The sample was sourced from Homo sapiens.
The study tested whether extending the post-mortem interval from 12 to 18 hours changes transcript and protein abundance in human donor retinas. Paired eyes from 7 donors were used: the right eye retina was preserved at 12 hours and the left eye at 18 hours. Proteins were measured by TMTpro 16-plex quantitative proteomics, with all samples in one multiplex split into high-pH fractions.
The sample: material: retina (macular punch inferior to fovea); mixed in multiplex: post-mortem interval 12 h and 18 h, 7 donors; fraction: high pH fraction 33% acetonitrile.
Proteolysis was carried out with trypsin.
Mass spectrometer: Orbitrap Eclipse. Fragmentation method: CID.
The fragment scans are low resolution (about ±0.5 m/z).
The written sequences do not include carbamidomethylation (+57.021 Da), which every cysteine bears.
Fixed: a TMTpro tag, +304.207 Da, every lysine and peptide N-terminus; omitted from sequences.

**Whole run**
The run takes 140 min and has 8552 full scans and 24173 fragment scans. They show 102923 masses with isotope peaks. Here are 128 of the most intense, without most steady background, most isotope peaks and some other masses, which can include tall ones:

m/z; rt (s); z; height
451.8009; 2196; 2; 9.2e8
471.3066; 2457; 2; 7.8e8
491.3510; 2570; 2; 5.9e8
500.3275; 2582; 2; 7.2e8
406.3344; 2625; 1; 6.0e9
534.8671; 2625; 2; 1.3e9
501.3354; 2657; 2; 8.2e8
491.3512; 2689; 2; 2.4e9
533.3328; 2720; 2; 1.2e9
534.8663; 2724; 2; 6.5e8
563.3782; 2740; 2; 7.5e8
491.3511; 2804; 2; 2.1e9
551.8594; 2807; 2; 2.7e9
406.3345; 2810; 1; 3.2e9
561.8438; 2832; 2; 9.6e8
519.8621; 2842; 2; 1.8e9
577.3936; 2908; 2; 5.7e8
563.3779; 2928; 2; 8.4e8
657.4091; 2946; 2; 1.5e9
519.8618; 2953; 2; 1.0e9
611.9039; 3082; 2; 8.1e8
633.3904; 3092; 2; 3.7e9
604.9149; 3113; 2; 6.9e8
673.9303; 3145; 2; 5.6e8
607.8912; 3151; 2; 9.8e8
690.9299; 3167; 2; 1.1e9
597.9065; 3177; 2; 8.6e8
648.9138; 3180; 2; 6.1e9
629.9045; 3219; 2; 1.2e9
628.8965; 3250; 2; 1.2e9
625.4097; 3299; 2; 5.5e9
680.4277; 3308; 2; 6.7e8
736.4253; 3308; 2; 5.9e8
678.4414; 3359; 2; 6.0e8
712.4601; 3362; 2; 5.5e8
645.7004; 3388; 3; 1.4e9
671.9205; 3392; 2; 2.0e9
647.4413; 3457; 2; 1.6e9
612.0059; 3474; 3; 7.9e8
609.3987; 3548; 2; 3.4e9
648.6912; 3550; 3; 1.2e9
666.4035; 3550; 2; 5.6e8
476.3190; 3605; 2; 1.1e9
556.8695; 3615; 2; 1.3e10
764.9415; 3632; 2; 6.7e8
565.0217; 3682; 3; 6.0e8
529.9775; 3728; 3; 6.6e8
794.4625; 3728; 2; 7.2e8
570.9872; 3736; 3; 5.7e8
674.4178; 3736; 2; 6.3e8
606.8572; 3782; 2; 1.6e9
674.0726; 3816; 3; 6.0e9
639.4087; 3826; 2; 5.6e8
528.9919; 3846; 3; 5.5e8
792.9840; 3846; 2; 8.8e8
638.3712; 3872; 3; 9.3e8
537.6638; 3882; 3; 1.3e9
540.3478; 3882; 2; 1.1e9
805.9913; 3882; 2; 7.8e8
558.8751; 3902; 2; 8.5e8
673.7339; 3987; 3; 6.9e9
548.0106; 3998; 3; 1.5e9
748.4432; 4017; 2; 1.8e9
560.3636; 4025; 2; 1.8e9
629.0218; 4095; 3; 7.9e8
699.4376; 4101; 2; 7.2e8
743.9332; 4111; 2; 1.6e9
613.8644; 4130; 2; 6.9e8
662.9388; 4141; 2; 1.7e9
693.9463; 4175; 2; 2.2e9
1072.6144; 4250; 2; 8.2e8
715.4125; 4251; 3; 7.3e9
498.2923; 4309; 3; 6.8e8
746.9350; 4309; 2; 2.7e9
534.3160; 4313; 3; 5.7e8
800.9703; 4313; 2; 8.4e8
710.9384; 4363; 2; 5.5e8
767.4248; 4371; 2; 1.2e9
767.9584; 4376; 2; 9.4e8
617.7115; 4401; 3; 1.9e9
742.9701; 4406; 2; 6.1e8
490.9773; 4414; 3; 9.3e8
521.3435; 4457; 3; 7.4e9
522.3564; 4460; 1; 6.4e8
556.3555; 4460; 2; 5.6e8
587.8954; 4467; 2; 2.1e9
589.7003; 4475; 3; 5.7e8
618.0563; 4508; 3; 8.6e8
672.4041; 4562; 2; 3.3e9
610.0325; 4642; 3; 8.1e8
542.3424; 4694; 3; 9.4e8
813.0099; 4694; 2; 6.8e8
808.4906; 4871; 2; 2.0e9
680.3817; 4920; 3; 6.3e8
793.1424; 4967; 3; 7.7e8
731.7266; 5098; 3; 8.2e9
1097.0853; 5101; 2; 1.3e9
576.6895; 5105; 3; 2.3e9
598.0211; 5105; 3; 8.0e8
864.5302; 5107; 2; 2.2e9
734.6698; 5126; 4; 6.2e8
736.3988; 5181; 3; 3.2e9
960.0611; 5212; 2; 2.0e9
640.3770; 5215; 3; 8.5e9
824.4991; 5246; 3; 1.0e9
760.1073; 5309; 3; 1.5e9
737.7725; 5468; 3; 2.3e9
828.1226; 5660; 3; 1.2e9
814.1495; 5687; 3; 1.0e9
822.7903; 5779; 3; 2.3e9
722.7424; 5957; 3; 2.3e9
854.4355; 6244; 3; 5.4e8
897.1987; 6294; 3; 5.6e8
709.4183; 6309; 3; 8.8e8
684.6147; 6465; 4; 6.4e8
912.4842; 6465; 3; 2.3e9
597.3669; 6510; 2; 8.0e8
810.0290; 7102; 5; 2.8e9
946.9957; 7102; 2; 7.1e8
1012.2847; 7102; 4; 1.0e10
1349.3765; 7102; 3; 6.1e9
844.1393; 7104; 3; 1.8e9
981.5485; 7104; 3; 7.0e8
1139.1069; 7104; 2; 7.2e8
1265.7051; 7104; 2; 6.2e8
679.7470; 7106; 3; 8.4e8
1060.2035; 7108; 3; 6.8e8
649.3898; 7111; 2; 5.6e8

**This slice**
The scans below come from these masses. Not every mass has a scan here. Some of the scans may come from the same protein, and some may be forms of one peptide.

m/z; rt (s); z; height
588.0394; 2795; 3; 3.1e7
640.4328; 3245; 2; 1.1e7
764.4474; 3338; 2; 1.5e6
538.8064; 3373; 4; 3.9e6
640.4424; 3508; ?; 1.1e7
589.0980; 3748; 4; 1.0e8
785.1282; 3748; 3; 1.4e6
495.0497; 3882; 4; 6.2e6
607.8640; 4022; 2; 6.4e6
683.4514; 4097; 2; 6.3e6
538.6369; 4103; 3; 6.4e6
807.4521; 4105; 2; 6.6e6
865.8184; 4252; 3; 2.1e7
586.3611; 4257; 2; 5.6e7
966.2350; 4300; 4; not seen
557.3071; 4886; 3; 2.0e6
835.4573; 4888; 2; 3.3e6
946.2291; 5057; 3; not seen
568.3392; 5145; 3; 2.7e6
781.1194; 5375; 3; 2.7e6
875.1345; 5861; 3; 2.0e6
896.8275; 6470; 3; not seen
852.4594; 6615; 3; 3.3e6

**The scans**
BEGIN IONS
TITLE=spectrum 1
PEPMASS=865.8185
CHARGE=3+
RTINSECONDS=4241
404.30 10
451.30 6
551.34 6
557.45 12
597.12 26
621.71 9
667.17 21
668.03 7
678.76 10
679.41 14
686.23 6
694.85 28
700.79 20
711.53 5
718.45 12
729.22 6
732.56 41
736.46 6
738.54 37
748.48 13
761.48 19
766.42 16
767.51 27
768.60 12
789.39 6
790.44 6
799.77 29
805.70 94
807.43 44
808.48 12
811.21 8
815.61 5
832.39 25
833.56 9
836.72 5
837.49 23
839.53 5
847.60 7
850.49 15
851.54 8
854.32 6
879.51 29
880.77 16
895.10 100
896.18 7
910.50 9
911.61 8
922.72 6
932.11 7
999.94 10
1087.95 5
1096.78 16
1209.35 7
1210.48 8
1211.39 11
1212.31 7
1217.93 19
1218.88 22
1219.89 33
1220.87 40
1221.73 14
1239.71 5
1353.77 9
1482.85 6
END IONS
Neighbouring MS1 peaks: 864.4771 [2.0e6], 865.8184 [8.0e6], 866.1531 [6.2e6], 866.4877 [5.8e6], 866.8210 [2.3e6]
Explained peaks: y7 807.43, y8 +K 1239.71, y9 +N 1353.77, y10 +E 1482.85, y16²⁺ 1096.78, b1 +V 404.30, b2 +F 551.34, b3 +Q 679.41, b4 +S 766.42, b5 +L 879.51, b7²⁺ +PH 557.45, b8²⁺ +E 621.71, b9²⁺ +N 678.76, b10²⁺ +K 895.10, b12²⁺ +PL 999.94, b12³⁺ 667.17, b13³⁺ +T 700.79, b14³⁺ +L 738.54, b15³⁺ +S 767.51, b16³⁺ +N 805.70, y7-H2O 789.39, y7-NH3 790.44, b4-H2O 748.48, b10³⁺ or y5 597.12, y7 isotope 808.48
Peptide call: VFQSLPHENKPLTLSNY - 99%
Protein: Cystatin-B (CSTB, P04080)

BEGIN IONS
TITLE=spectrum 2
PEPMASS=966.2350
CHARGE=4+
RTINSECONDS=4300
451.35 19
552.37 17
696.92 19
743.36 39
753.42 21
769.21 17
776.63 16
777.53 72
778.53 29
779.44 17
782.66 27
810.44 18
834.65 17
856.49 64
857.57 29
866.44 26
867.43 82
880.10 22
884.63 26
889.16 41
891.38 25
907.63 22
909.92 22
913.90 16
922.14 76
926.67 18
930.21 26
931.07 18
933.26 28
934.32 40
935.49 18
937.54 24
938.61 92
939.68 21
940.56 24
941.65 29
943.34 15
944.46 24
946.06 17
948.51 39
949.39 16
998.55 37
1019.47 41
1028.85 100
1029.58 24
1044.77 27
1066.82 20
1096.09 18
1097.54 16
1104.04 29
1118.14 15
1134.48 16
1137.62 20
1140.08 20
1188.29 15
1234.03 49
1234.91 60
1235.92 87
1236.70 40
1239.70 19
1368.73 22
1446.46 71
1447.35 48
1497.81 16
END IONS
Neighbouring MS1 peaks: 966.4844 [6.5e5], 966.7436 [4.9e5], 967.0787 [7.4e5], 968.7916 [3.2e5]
Explained peaks: no ion series assigned
Peptide call: no confident match

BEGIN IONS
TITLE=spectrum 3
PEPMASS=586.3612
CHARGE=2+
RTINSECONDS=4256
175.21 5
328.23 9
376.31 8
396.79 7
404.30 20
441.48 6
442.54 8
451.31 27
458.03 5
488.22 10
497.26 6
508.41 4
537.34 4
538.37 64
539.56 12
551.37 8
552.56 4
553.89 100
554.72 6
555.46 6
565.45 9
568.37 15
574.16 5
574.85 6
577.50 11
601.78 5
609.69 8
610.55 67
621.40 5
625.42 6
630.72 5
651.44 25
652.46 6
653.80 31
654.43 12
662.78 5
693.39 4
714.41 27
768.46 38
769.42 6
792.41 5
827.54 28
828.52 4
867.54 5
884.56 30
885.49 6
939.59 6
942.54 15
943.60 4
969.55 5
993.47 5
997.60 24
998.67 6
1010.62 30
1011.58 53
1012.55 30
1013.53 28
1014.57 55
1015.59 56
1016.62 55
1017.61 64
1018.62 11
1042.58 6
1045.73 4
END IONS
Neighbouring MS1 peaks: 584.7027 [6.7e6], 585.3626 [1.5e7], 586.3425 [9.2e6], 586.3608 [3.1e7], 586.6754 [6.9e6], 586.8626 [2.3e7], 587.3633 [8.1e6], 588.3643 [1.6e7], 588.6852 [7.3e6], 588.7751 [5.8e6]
Explained peaks: y1 +R 175.21, y5 621.40, y6 +F 768.46, b1 +V 404.30, b2 +F 551.37, b3 +Y 714.41, b4 +I 827.54, b5 +G 884.56, b6 +L 997.60, y3-NH3 328.23, a1 376.31, parent-H2O²⁺ 577.50, y6 isotope 769.42, b4 isotope 828.52, b5 isotope 885.49, b6 isotope 998.67
Peptide call: VFYIGLR - 90%
Protein: PITH domain-containing protein 1 (PITHD1, Q9GZP4)

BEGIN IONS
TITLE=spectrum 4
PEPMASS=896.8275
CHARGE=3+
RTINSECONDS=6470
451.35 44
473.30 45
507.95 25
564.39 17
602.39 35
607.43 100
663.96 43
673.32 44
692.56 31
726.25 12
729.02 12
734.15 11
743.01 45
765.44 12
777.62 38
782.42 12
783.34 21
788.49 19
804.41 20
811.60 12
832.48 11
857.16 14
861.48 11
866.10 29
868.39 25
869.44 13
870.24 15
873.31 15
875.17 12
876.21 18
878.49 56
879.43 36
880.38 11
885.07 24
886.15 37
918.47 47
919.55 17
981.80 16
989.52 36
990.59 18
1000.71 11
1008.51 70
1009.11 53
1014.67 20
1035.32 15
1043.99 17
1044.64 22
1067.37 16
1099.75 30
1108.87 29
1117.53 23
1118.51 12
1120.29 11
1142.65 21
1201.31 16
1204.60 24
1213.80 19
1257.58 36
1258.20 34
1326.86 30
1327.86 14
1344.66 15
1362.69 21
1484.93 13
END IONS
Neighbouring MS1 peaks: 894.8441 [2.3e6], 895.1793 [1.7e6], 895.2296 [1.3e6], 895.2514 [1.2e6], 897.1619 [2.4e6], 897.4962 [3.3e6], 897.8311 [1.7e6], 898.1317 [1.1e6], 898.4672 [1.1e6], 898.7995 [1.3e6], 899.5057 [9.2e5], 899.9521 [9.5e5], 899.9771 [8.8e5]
Explained peaks: y4 473.30, y5 +E 602.39, y6 +A 673.32, y7 +M 804.41, y8 +N 918.47, y9 +A 989.52, y10 +Q 1117.53, y11 +S 1204.60, y13 +GT 1362.69, b4 788.49, b6 +IL 1014.67, b7 +Q 1142.65, b8 +A 1213.80, b9 +L 1326.86, b10²⁺ +G 692.56, b11 +T 1484.93, b11²⁺ 743.01, b14²⁺ +SQA 886.15, b16²⁺ +NM 1008.51, b17²⁺ +A 1043.99, b18²⁺ +E 1108.87, b20²⁺ +GQ 1201.31, b21²⁺ +L 1257.58, y13-H2O 1344.66, b11-H2O²⁺ 734.15, b12-H2O²⁺ 777.62, b17-H2O²⁺ 1035.32, b18-H2O²⁺ 1099.75, y8 isotope 919.55, y9 isotope 990.59, y10 isotope 1118.51, b9 isotope 1327.86
Peptide call: ELQLILQALGTSQANMAEGQLR - 99%
Protein: Glutamyl-tRNA(Gln) amidotransferase subunit B, mitochondrial (GATB, O75879)

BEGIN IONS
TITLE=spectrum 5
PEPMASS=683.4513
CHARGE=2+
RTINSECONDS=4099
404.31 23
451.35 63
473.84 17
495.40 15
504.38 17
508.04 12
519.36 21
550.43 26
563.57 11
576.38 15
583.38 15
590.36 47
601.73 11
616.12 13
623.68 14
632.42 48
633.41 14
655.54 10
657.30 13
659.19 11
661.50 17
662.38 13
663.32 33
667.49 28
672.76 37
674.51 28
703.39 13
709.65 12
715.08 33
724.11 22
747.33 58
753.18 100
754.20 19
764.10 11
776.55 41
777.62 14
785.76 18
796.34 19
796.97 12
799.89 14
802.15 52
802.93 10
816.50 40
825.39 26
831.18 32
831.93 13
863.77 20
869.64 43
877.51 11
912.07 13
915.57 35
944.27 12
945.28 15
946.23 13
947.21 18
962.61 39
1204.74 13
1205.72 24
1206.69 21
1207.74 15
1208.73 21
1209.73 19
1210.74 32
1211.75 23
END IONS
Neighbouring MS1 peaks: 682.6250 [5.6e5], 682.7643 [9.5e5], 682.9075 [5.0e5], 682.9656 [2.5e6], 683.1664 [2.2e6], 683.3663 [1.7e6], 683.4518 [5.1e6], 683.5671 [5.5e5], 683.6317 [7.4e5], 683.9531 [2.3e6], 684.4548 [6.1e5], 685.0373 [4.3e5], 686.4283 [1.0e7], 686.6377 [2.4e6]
Explained peaks: y1 +K 451.35, y2 +V 550.43, y3 +L 663.32, y4 +L 776.55, y6 +AD 962.61, b1 +V 404.31, b3 +AD 590.36, b4 +L 703.39, b5 +L 816.50, b6 +V 915.57, parent-H2O²⁺ 674.51, y4 isotope 777.62
Peptide call: VADLLVK - 95%
Protein: Tudor domain-containing protein 7 (TDRD7, Q8NHU6)

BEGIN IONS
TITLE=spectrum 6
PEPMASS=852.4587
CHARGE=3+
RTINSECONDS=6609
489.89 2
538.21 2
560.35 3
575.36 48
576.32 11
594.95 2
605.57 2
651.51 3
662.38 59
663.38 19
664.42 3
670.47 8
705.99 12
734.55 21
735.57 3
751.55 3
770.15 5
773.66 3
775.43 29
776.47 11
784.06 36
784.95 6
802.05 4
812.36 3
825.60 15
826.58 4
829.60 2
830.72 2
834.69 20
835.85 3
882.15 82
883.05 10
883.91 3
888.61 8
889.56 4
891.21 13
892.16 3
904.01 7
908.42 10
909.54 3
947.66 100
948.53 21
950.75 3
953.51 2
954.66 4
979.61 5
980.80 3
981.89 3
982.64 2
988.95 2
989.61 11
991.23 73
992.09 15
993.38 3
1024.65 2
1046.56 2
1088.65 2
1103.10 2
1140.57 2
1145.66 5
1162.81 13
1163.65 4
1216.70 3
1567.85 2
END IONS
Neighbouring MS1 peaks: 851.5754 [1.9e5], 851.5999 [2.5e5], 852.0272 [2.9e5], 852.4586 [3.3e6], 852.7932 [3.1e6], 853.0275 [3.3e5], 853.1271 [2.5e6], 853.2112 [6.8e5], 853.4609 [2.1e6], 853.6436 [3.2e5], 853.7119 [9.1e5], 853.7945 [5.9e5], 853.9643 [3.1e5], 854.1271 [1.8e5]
Explained peaks: y5 575.36, y6 +S 662.38, y7 +I 775.43, y8 +L 888.61, y9 +T 989.61, y10 +V 1088.65, y11 +G 1145.66, y12 +A 1216.70, b6 908.42, b7 +A 979.61, b11²⁺ 705.99, b12²⁺ +G 734.55, b13²⁺ +V 784.06, b14²⁺ +T 834.69, b15²⁺ +L 891.21, b16²⁺ +I 947.66, b17²⁺ +S 991.23, b20²⁺ +PFV 1162.81, b14-H2O²⁺ 825.60, b15-H2O²⁺ 882.15, y5 isotope 576.32, y6 isotope 663.38, y7 isotope 776.47, y8 isotope 889.56, b7 isotope 980.80
Peptide call: SFAQAVACAEAGVTLISPFVGR - 99%
Protein: Transaldolase (TALDO1, P37837)

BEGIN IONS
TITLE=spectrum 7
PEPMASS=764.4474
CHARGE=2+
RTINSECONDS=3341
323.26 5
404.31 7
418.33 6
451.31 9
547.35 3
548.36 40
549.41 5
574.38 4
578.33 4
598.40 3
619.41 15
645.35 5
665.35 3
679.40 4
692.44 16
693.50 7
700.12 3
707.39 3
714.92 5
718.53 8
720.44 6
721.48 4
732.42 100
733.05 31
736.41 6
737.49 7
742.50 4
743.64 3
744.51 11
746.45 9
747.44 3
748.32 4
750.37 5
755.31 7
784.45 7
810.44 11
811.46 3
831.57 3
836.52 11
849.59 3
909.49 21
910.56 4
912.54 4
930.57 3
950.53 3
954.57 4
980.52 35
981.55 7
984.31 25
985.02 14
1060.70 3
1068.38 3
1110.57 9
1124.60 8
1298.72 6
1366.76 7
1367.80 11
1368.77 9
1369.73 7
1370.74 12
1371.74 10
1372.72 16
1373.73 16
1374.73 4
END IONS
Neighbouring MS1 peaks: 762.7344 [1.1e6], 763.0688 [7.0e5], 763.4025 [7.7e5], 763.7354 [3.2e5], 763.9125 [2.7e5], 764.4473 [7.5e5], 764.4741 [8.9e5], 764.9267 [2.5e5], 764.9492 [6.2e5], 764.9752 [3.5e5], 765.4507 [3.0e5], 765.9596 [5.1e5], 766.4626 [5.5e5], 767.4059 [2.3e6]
Explained peaks: y1 +K 451.31, y2 +P 548.36, y3 +A 619.41, y4 +V 718.53, y5 +M 849.59, y6 +T 950.53, y7 +C 1110.57, b1 +L 418.33, b2 +C 578.33, b3 +T 679.40, b4 +M 810.44, b5 +V 909.49, b6 +A 980.52, y2 isotope 549.41, b4 isotope 811.46, b5 isotope 910.56, b6 isotope 981.55
Peptide call: LCTMVAPK - 99%
Protein: Protein-cysteine N-palmitoyltransferase HHAT-like protein (HHATL, Q9HCP6)

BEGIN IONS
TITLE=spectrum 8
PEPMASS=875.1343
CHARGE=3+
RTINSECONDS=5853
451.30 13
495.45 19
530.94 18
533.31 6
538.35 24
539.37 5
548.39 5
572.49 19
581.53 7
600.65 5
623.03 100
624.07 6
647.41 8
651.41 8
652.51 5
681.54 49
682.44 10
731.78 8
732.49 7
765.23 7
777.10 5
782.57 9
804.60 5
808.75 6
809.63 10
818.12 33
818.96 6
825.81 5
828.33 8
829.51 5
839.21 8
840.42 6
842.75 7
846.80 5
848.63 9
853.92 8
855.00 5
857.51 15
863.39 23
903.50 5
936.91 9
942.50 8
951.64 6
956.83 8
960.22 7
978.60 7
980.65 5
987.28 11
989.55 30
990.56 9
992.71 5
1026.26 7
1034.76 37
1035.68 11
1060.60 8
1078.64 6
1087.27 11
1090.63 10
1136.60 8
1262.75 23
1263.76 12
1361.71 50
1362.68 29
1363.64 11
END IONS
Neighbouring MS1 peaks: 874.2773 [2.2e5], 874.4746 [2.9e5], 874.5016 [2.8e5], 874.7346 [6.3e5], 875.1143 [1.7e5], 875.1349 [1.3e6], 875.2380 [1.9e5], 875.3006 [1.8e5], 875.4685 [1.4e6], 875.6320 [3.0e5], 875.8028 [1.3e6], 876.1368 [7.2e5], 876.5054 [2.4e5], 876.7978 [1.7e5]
Explained peaks: y5 533.31, y10 1136.60, y12 +PQ 1361.71, y12²⁺ 681.54, y13²⁺ +T 731.78, y14²⁺ +T 782.57, b2 +GW 548.39, b3 +V 647.41, b7 1060.60, b7²⁺ 530.94, b9 +TT 1262.75, b13-H2O²⁺ 857.51, y9²⁺ or b6²⁺ 495.45, y15²⁺ or b12²⁺ 818.12, b9 isotope 1263.76, y12 isotope 1362.68
Peptide call: GWVTQIATTPQFPDMILSASR - 98%
Protein: Small ribosomal subunit protein RACK1 (RACK1, P63244)

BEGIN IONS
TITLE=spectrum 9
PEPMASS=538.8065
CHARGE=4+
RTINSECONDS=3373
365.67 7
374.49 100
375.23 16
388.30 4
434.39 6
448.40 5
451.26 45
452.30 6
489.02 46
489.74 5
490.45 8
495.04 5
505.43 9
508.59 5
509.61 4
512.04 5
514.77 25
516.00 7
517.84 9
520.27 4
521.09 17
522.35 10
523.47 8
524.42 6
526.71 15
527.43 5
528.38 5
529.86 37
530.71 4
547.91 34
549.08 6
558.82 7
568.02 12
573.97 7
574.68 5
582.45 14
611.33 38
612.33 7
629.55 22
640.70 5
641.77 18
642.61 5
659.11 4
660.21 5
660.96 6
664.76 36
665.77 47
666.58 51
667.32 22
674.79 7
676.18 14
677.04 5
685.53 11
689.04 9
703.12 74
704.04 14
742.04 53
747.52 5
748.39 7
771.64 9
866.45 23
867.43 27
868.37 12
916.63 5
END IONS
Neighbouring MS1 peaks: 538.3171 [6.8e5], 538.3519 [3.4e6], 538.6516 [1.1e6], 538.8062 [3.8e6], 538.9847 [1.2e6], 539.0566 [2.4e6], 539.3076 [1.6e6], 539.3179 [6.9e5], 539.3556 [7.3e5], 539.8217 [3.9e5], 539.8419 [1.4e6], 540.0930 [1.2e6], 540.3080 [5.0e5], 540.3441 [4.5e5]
Explained peaks: y1 +K 451.26, y2 +C 611.33, y3 +H 748.39, y4²⁺ +F 448.40, y5²⁺ +Y 529.86, b4²⁺ 547.91, b5²⁺ +Y 629.55, b6²⁺ +F 703.12, b7²⁺ +H 771.64, b7³⁺ 514.77, y1 isotope 452.30, y2 isotope 612.33
Peptide call: KIEDYFHCK - 99%
Protein: Tudor domain-containing protein 7 (TDRD7, Q8NHU6)

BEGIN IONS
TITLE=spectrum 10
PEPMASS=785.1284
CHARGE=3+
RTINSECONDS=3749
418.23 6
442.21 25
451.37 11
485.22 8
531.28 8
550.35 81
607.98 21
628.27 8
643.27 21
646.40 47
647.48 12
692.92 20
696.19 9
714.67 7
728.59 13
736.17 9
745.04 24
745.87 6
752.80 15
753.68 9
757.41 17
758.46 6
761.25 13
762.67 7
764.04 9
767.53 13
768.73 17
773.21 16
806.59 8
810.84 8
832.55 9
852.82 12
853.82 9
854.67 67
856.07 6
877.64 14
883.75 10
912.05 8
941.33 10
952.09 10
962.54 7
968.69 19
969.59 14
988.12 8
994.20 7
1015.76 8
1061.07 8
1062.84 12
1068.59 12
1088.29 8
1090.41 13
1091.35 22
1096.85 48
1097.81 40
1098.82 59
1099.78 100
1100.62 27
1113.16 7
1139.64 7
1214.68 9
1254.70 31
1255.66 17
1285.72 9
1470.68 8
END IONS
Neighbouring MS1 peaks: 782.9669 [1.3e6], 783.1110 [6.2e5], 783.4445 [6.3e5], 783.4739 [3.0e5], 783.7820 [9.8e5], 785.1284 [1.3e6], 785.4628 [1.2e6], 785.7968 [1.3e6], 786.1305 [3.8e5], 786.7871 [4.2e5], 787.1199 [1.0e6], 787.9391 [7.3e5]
Explained peaks: y1 +K 451.37, y2 +K 883.75, y4 +TD 1099.78, y4²⁺ 550.35, y5 +N(deam) 1214.68, y5²⁺ 607.98, y6 +A 1285.72, y6²⁺ 643.27, y7²⁺ +V 692.92, y9²⁺ +WH 854.67, y10²⁺ +D 912.05, y11²⁺ +L 968.69, b1 +I 418.23, b2 +L 531.28, b3 +D 646.40, b4 +W 832.55, b5²⁺ +H 485.22, b6 +V 1068.59, b7 +A 1139.64, b8 +N(deam) 1254.70, b10 +TD 1470.68, b10²⁺ 736.17, b11²⁺ +K 952.09, b8²⁺ or b3-H2O 628.27, b3 isotope 647.48, y4 isotope 1100.62, b8 isotope 1255.66
Peptide call: ILDWHVAN(deam)TDKK - 99%
Protein: Transaldolase (TALDO1, P37837)

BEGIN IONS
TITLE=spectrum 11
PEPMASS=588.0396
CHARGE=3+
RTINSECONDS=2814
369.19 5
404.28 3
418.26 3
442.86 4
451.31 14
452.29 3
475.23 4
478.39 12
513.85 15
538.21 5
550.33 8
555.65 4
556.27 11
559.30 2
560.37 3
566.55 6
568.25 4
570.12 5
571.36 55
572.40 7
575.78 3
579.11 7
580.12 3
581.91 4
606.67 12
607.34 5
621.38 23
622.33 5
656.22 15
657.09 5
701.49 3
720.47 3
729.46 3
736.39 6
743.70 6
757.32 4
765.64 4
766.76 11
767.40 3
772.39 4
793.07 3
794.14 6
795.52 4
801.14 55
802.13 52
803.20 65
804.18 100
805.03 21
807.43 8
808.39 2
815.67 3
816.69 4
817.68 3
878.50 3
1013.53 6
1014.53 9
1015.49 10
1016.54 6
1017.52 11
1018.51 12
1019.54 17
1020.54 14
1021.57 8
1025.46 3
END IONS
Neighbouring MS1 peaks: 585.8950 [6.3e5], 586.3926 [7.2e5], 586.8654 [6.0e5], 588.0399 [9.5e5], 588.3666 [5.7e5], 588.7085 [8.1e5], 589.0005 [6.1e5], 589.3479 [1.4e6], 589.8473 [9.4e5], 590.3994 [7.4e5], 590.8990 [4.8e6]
Explained peaks: y1 +K 451.31, y2 +V 550.33, y3 +A 621.38, y4 +D 736.39, y5 +A 807.43, y5²⁺ 404.28, y6 +A 878.50, y7 +F 1025.46, b3²⁺ +KFA 478.39, b5²⁺ +AD 571.36, b6²⁺ +A 606.67, b7²⁺ +V 656.22, y1 isotope 452.29, y3 isotope 622.33, y5 isotope 808.39
Peptide call: KFAADAVK - 99%
Protein: Transaldolase (TALDO1, P37837)

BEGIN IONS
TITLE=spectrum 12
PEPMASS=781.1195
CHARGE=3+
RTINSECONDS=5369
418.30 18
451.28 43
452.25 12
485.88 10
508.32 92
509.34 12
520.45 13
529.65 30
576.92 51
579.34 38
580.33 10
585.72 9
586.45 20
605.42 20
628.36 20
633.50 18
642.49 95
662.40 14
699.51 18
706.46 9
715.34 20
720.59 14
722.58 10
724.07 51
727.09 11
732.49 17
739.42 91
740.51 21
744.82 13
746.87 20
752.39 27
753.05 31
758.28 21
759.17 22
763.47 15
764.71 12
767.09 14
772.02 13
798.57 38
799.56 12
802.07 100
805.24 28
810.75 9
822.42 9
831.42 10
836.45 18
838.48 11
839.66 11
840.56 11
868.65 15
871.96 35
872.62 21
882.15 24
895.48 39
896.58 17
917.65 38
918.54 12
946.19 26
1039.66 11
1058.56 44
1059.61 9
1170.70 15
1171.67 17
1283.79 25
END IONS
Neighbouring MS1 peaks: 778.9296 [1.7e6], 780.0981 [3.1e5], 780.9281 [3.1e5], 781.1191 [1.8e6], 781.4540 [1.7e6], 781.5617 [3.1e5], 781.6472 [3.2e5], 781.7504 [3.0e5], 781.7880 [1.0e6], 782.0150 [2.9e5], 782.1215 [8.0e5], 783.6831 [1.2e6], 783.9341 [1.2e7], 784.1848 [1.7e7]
Explained peaks: y1 +K 451.28, y2 +G 508.32, y3 +A 579.34, y4 +C 739.42, y5 +V 838.48, y6 +G 895.48, y7 +Y 1058.56, y8 +I 1171.67, y8²⁺ 586.45, y13²⁺ 822.42, b1 +L 418.30, b3 +PI 628.36, b4 +A 699.51, b5 +V 798.57, b9 1170.70, b10 +I 1283.79, b10²⁺ 642.49, b11²⁺ +Y 724.07, b12²⁺ +G 752.39, b13²⁺ +V 802.07, b14²⁺ +C 882.15, b15²⁺ +A 917.65, b16²⁺ +G 946.19, b8-H2O²⁺ 520.45, b9-H2O²⁺ 576.92, b10-H2O²⁺ 633.50, y1 isotope 452.25, y2 isotope 509.34, y3 isotope 580.33, y4 isotope 740.51, b5 isotope 799.56, y7 isotope 1059.61
Peptide call: LPIAVN(deam)GSLIYGVCAGK - 75%
Protein: Glutamyl-tRNA(Gln) amidotransferase subunit B, mitochondrial (GATB, O75879), if the peptide is right

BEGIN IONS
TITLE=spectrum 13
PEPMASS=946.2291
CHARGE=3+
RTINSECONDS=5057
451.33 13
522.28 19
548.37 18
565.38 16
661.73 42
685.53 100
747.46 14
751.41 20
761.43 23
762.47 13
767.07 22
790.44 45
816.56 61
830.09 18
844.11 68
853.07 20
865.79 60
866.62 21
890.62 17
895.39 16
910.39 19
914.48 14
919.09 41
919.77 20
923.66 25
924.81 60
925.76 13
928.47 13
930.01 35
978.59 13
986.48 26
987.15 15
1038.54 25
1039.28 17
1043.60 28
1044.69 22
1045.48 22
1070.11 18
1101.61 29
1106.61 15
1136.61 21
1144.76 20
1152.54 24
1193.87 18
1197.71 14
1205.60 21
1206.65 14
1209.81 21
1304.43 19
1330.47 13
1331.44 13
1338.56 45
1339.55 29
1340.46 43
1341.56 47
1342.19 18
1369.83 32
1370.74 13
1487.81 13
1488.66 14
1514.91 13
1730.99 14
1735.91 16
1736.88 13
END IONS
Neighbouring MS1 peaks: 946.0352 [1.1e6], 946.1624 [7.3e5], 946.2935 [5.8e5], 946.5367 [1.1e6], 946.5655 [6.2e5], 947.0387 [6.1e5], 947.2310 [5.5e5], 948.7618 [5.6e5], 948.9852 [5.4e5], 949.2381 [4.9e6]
Explained peaks: y1 +K 451.33, y2 +N 565.38, y3 +W 751.41, y5 +LN 978.59, y6 +Q 1106.61, y7 +V 1205.60, y10 +PLV 1514.91, y12²⁺ +EK 1038.54, y14²⁺ +ID 1152.54, b4 761.43, b5 +E 890.62, b6²⁺ +K 661.73, b8²⁺ +PL 767.07, b9²⁺ +V 816.56, b10 +V 1730.99, b11²⁺ +Q 930.01, b12²⁺ +L 986.48, b13²⁺ +N 1043.60, b14²⁺ +W 1136.61, b15²⁺ +N 1193.87, y2-NH3 548.37, b10²⁺ or y4 865.79, b4 isotope 762.47, y7 isotope 1206.65
Peptide call: LDIDEKPLVVQLNWNK - 99%
Protein: Afadin (AFDN, P55196)

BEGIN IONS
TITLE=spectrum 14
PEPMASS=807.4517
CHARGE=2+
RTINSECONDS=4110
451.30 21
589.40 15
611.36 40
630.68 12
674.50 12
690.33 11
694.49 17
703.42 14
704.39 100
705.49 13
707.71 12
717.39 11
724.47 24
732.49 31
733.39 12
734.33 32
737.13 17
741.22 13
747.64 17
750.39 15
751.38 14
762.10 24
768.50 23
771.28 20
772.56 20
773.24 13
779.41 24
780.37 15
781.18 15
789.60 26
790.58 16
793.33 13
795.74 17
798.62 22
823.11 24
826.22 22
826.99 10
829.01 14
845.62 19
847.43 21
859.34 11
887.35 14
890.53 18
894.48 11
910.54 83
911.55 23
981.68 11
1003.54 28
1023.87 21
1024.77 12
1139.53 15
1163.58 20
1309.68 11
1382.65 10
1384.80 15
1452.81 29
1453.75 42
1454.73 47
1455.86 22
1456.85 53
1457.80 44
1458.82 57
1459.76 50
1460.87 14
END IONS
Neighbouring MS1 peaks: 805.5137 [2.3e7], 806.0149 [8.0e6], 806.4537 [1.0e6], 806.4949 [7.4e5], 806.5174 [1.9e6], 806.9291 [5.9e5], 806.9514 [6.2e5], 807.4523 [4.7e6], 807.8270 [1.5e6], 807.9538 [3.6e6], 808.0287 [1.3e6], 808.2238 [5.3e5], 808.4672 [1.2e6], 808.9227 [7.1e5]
Explained peaks: y1 +K 451.30, y2 +C 611.36, y3 +L 724.47, y4 +W 910.54, y6 +ND 1139.53, b3 +GIN 589.40, b4 +D 704.39, b5 +W 890.53, b6 +L 1003.54, b7 +C 1163.58, parent-H2O²⁺ 798.62, b4 isotope 705.49, y4 isotope 911.55
Peptide call: GINDWLCK - 99%
Protein: Protein-cysteine N-palmitoyltransferase HHAT-like protein (HHATL, Q9HCP6)

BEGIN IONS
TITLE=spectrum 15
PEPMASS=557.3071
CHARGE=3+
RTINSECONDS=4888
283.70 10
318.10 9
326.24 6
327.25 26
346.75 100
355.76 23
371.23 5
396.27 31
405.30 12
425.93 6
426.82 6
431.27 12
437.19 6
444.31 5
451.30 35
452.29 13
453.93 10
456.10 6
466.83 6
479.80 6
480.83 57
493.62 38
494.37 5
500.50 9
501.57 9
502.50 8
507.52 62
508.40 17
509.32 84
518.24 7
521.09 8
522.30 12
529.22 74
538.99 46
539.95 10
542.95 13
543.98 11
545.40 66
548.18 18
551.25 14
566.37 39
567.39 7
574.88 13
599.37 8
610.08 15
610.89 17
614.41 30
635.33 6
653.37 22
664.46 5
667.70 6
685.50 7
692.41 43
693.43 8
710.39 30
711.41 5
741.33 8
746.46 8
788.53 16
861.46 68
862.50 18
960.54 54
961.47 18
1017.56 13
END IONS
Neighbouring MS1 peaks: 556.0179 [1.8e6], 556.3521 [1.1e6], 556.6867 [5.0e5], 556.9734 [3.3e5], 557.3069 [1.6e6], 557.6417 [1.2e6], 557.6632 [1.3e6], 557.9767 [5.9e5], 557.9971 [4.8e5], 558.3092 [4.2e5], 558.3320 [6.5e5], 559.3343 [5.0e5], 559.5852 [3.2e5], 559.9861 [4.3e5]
Explained peaks: y1 +K 451.30, y2 +N(deam) 566.37, y2²⁺ 283.70, y3 +S 653.37, y3²⁺ 327.25, y4 +G 710.39, y4²⁺ 355.76, y5²⁺ +V 405.30, b2 +FF 599.37, b3 +F 746.46, b4 +D 861.46, b4²⁺ 431.27, b5 +V 960.54, b5²⁺ 480.83, b6 +G 1017.56, b6²⁺ 509.32, y3-H2O 635.33, y6-H2O²⁺ 453.93, b6-H2O²⁺ 500.50, y2 isotope 567.39, y4 isotope 711.41, b4 isotope 862.50, b5 isotope 961.47
Peptide call: FFFDVGSN(deam)K - 99%
Protein: Transcriptional activator protein Pur-alpha (PURA, Q00577)

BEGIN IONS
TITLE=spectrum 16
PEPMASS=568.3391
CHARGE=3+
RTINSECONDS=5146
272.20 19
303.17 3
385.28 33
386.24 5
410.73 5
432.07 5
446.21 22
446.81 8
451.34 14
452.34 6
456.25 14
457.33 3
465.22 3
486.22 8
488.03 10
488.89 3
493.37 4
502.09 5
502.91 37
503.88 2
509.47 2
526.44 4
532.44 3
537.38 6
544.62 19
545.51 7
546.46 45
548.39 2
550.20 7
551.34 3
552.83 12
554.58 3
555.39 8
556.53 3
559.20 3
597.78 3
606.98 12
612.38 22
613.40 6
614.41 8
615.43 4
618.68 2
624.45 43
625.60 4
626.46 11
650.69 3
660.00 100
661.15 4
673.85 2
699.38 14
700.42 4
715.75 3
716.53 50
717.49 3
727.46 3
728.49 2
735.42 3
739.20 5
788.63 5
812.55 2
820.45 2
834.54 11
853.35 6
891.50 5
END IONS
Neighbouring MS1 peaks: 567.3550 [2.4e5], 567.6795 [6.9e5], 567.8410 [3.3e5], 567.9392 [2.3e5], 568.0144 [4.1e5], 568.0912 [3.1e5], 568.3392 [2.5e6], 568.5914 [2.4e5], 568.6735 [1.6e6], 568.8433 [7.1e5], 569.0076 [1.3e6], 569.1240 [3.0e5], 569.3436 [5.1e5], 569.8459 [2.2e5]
Explained peaks: y2 +PR 272.20, y3 +L 385.28, y4 +A 456.25, y5 +V 555.39, y6 +G 612.38, y7 +S 699.38, y8 +L 812.55, b5 820.45, b6 +A 891.50, b7²⁺ +L 502.91, b8²⁺ +S 546.46, b10²⁺ +GV 624.45, b11²⁺ +A 660.00, b12²⁺ +L 716.53, a2 451.34, y3 isotope 386.24, y4 isotope 457.33, y5 isotope 556.53, y6 isotope 613.40, y7 isotope 700.42
Peptide call: SSVLEALSGVALPR - 99%
Protein: Interferon-induced GTP-binding protein Mx2 (MX2, P20592) (or a close relative)

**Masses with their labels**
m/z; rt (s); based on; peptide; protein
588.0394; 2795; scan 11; KFAADAVK; TALDO1
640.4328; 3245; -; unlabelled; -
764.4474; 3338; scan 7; LCTMVAPK; HHATL
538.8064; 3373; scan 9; KIEDYFHCK; TDRD7
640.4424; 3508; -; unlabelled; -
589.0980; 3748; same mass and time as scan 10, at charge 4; ILDWHVAN(deam)TDKK; TALDO1
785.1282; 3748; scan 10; ILDWHVAN(deam)TDKK; TALDO1
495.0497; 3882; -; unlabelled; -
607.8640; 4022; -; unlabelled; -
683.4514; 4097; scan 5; VADLLVK; TDRD7
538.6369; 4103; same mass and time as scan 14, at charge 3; GINDWLCK; HHATL
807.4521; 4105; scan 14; GINDWLCK; HHATL
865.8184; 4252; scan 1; VFQSLPHENKPLTLSNY; CSTB
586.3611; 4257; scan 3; VFYIGLR; PITHD1
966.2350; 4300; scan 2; unlabelled; -
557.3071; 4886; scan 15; FFFDVGSN(deam)K; PURA
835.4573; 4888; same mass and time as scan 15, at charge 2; FFFDVGSN(deam)K; PURA
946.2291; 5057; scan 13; LDIDEKPLVVQLNWNK; AFDN
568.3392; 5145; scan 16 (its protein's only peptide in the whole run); SSVLEALSGVALPR; MX2 (or a close relative) (rests on one peptide)
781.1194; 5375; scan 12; LPIAVN(deam)GSLIYGVCAGK (uncertain); GATB, if the peptide is right
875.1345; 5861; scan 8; GWVTQIATTPQFPDMILSASR; RACK1
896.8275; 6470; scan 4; ELQLILQALGTSQANMAEGQLR; GATB
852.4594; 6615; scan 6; SFAQAVACAEAGVTLISPFVGR; TALDO1

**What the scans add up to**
- Scans 5 and 9: 2 peptides of Tudor domain-containing protein 7 (TDRD7, Q8NHU6). These scans cover residues 345-351 and 685-693 of its 1098 residues.
- Scans 6, 10 and 11: 3 peptides of Transaldolase (TALDO1, P37837). These scans cover residues 171-204 and 314-321 of its 337 residues.
- Scans 7 and 14: 2 peptides of Protein-cysteine N-palmitoyltransferase HHAT-like protein (HHATL, Q9HCP6). These scans cover residues 89-96 and 342-349 of its 504 residues.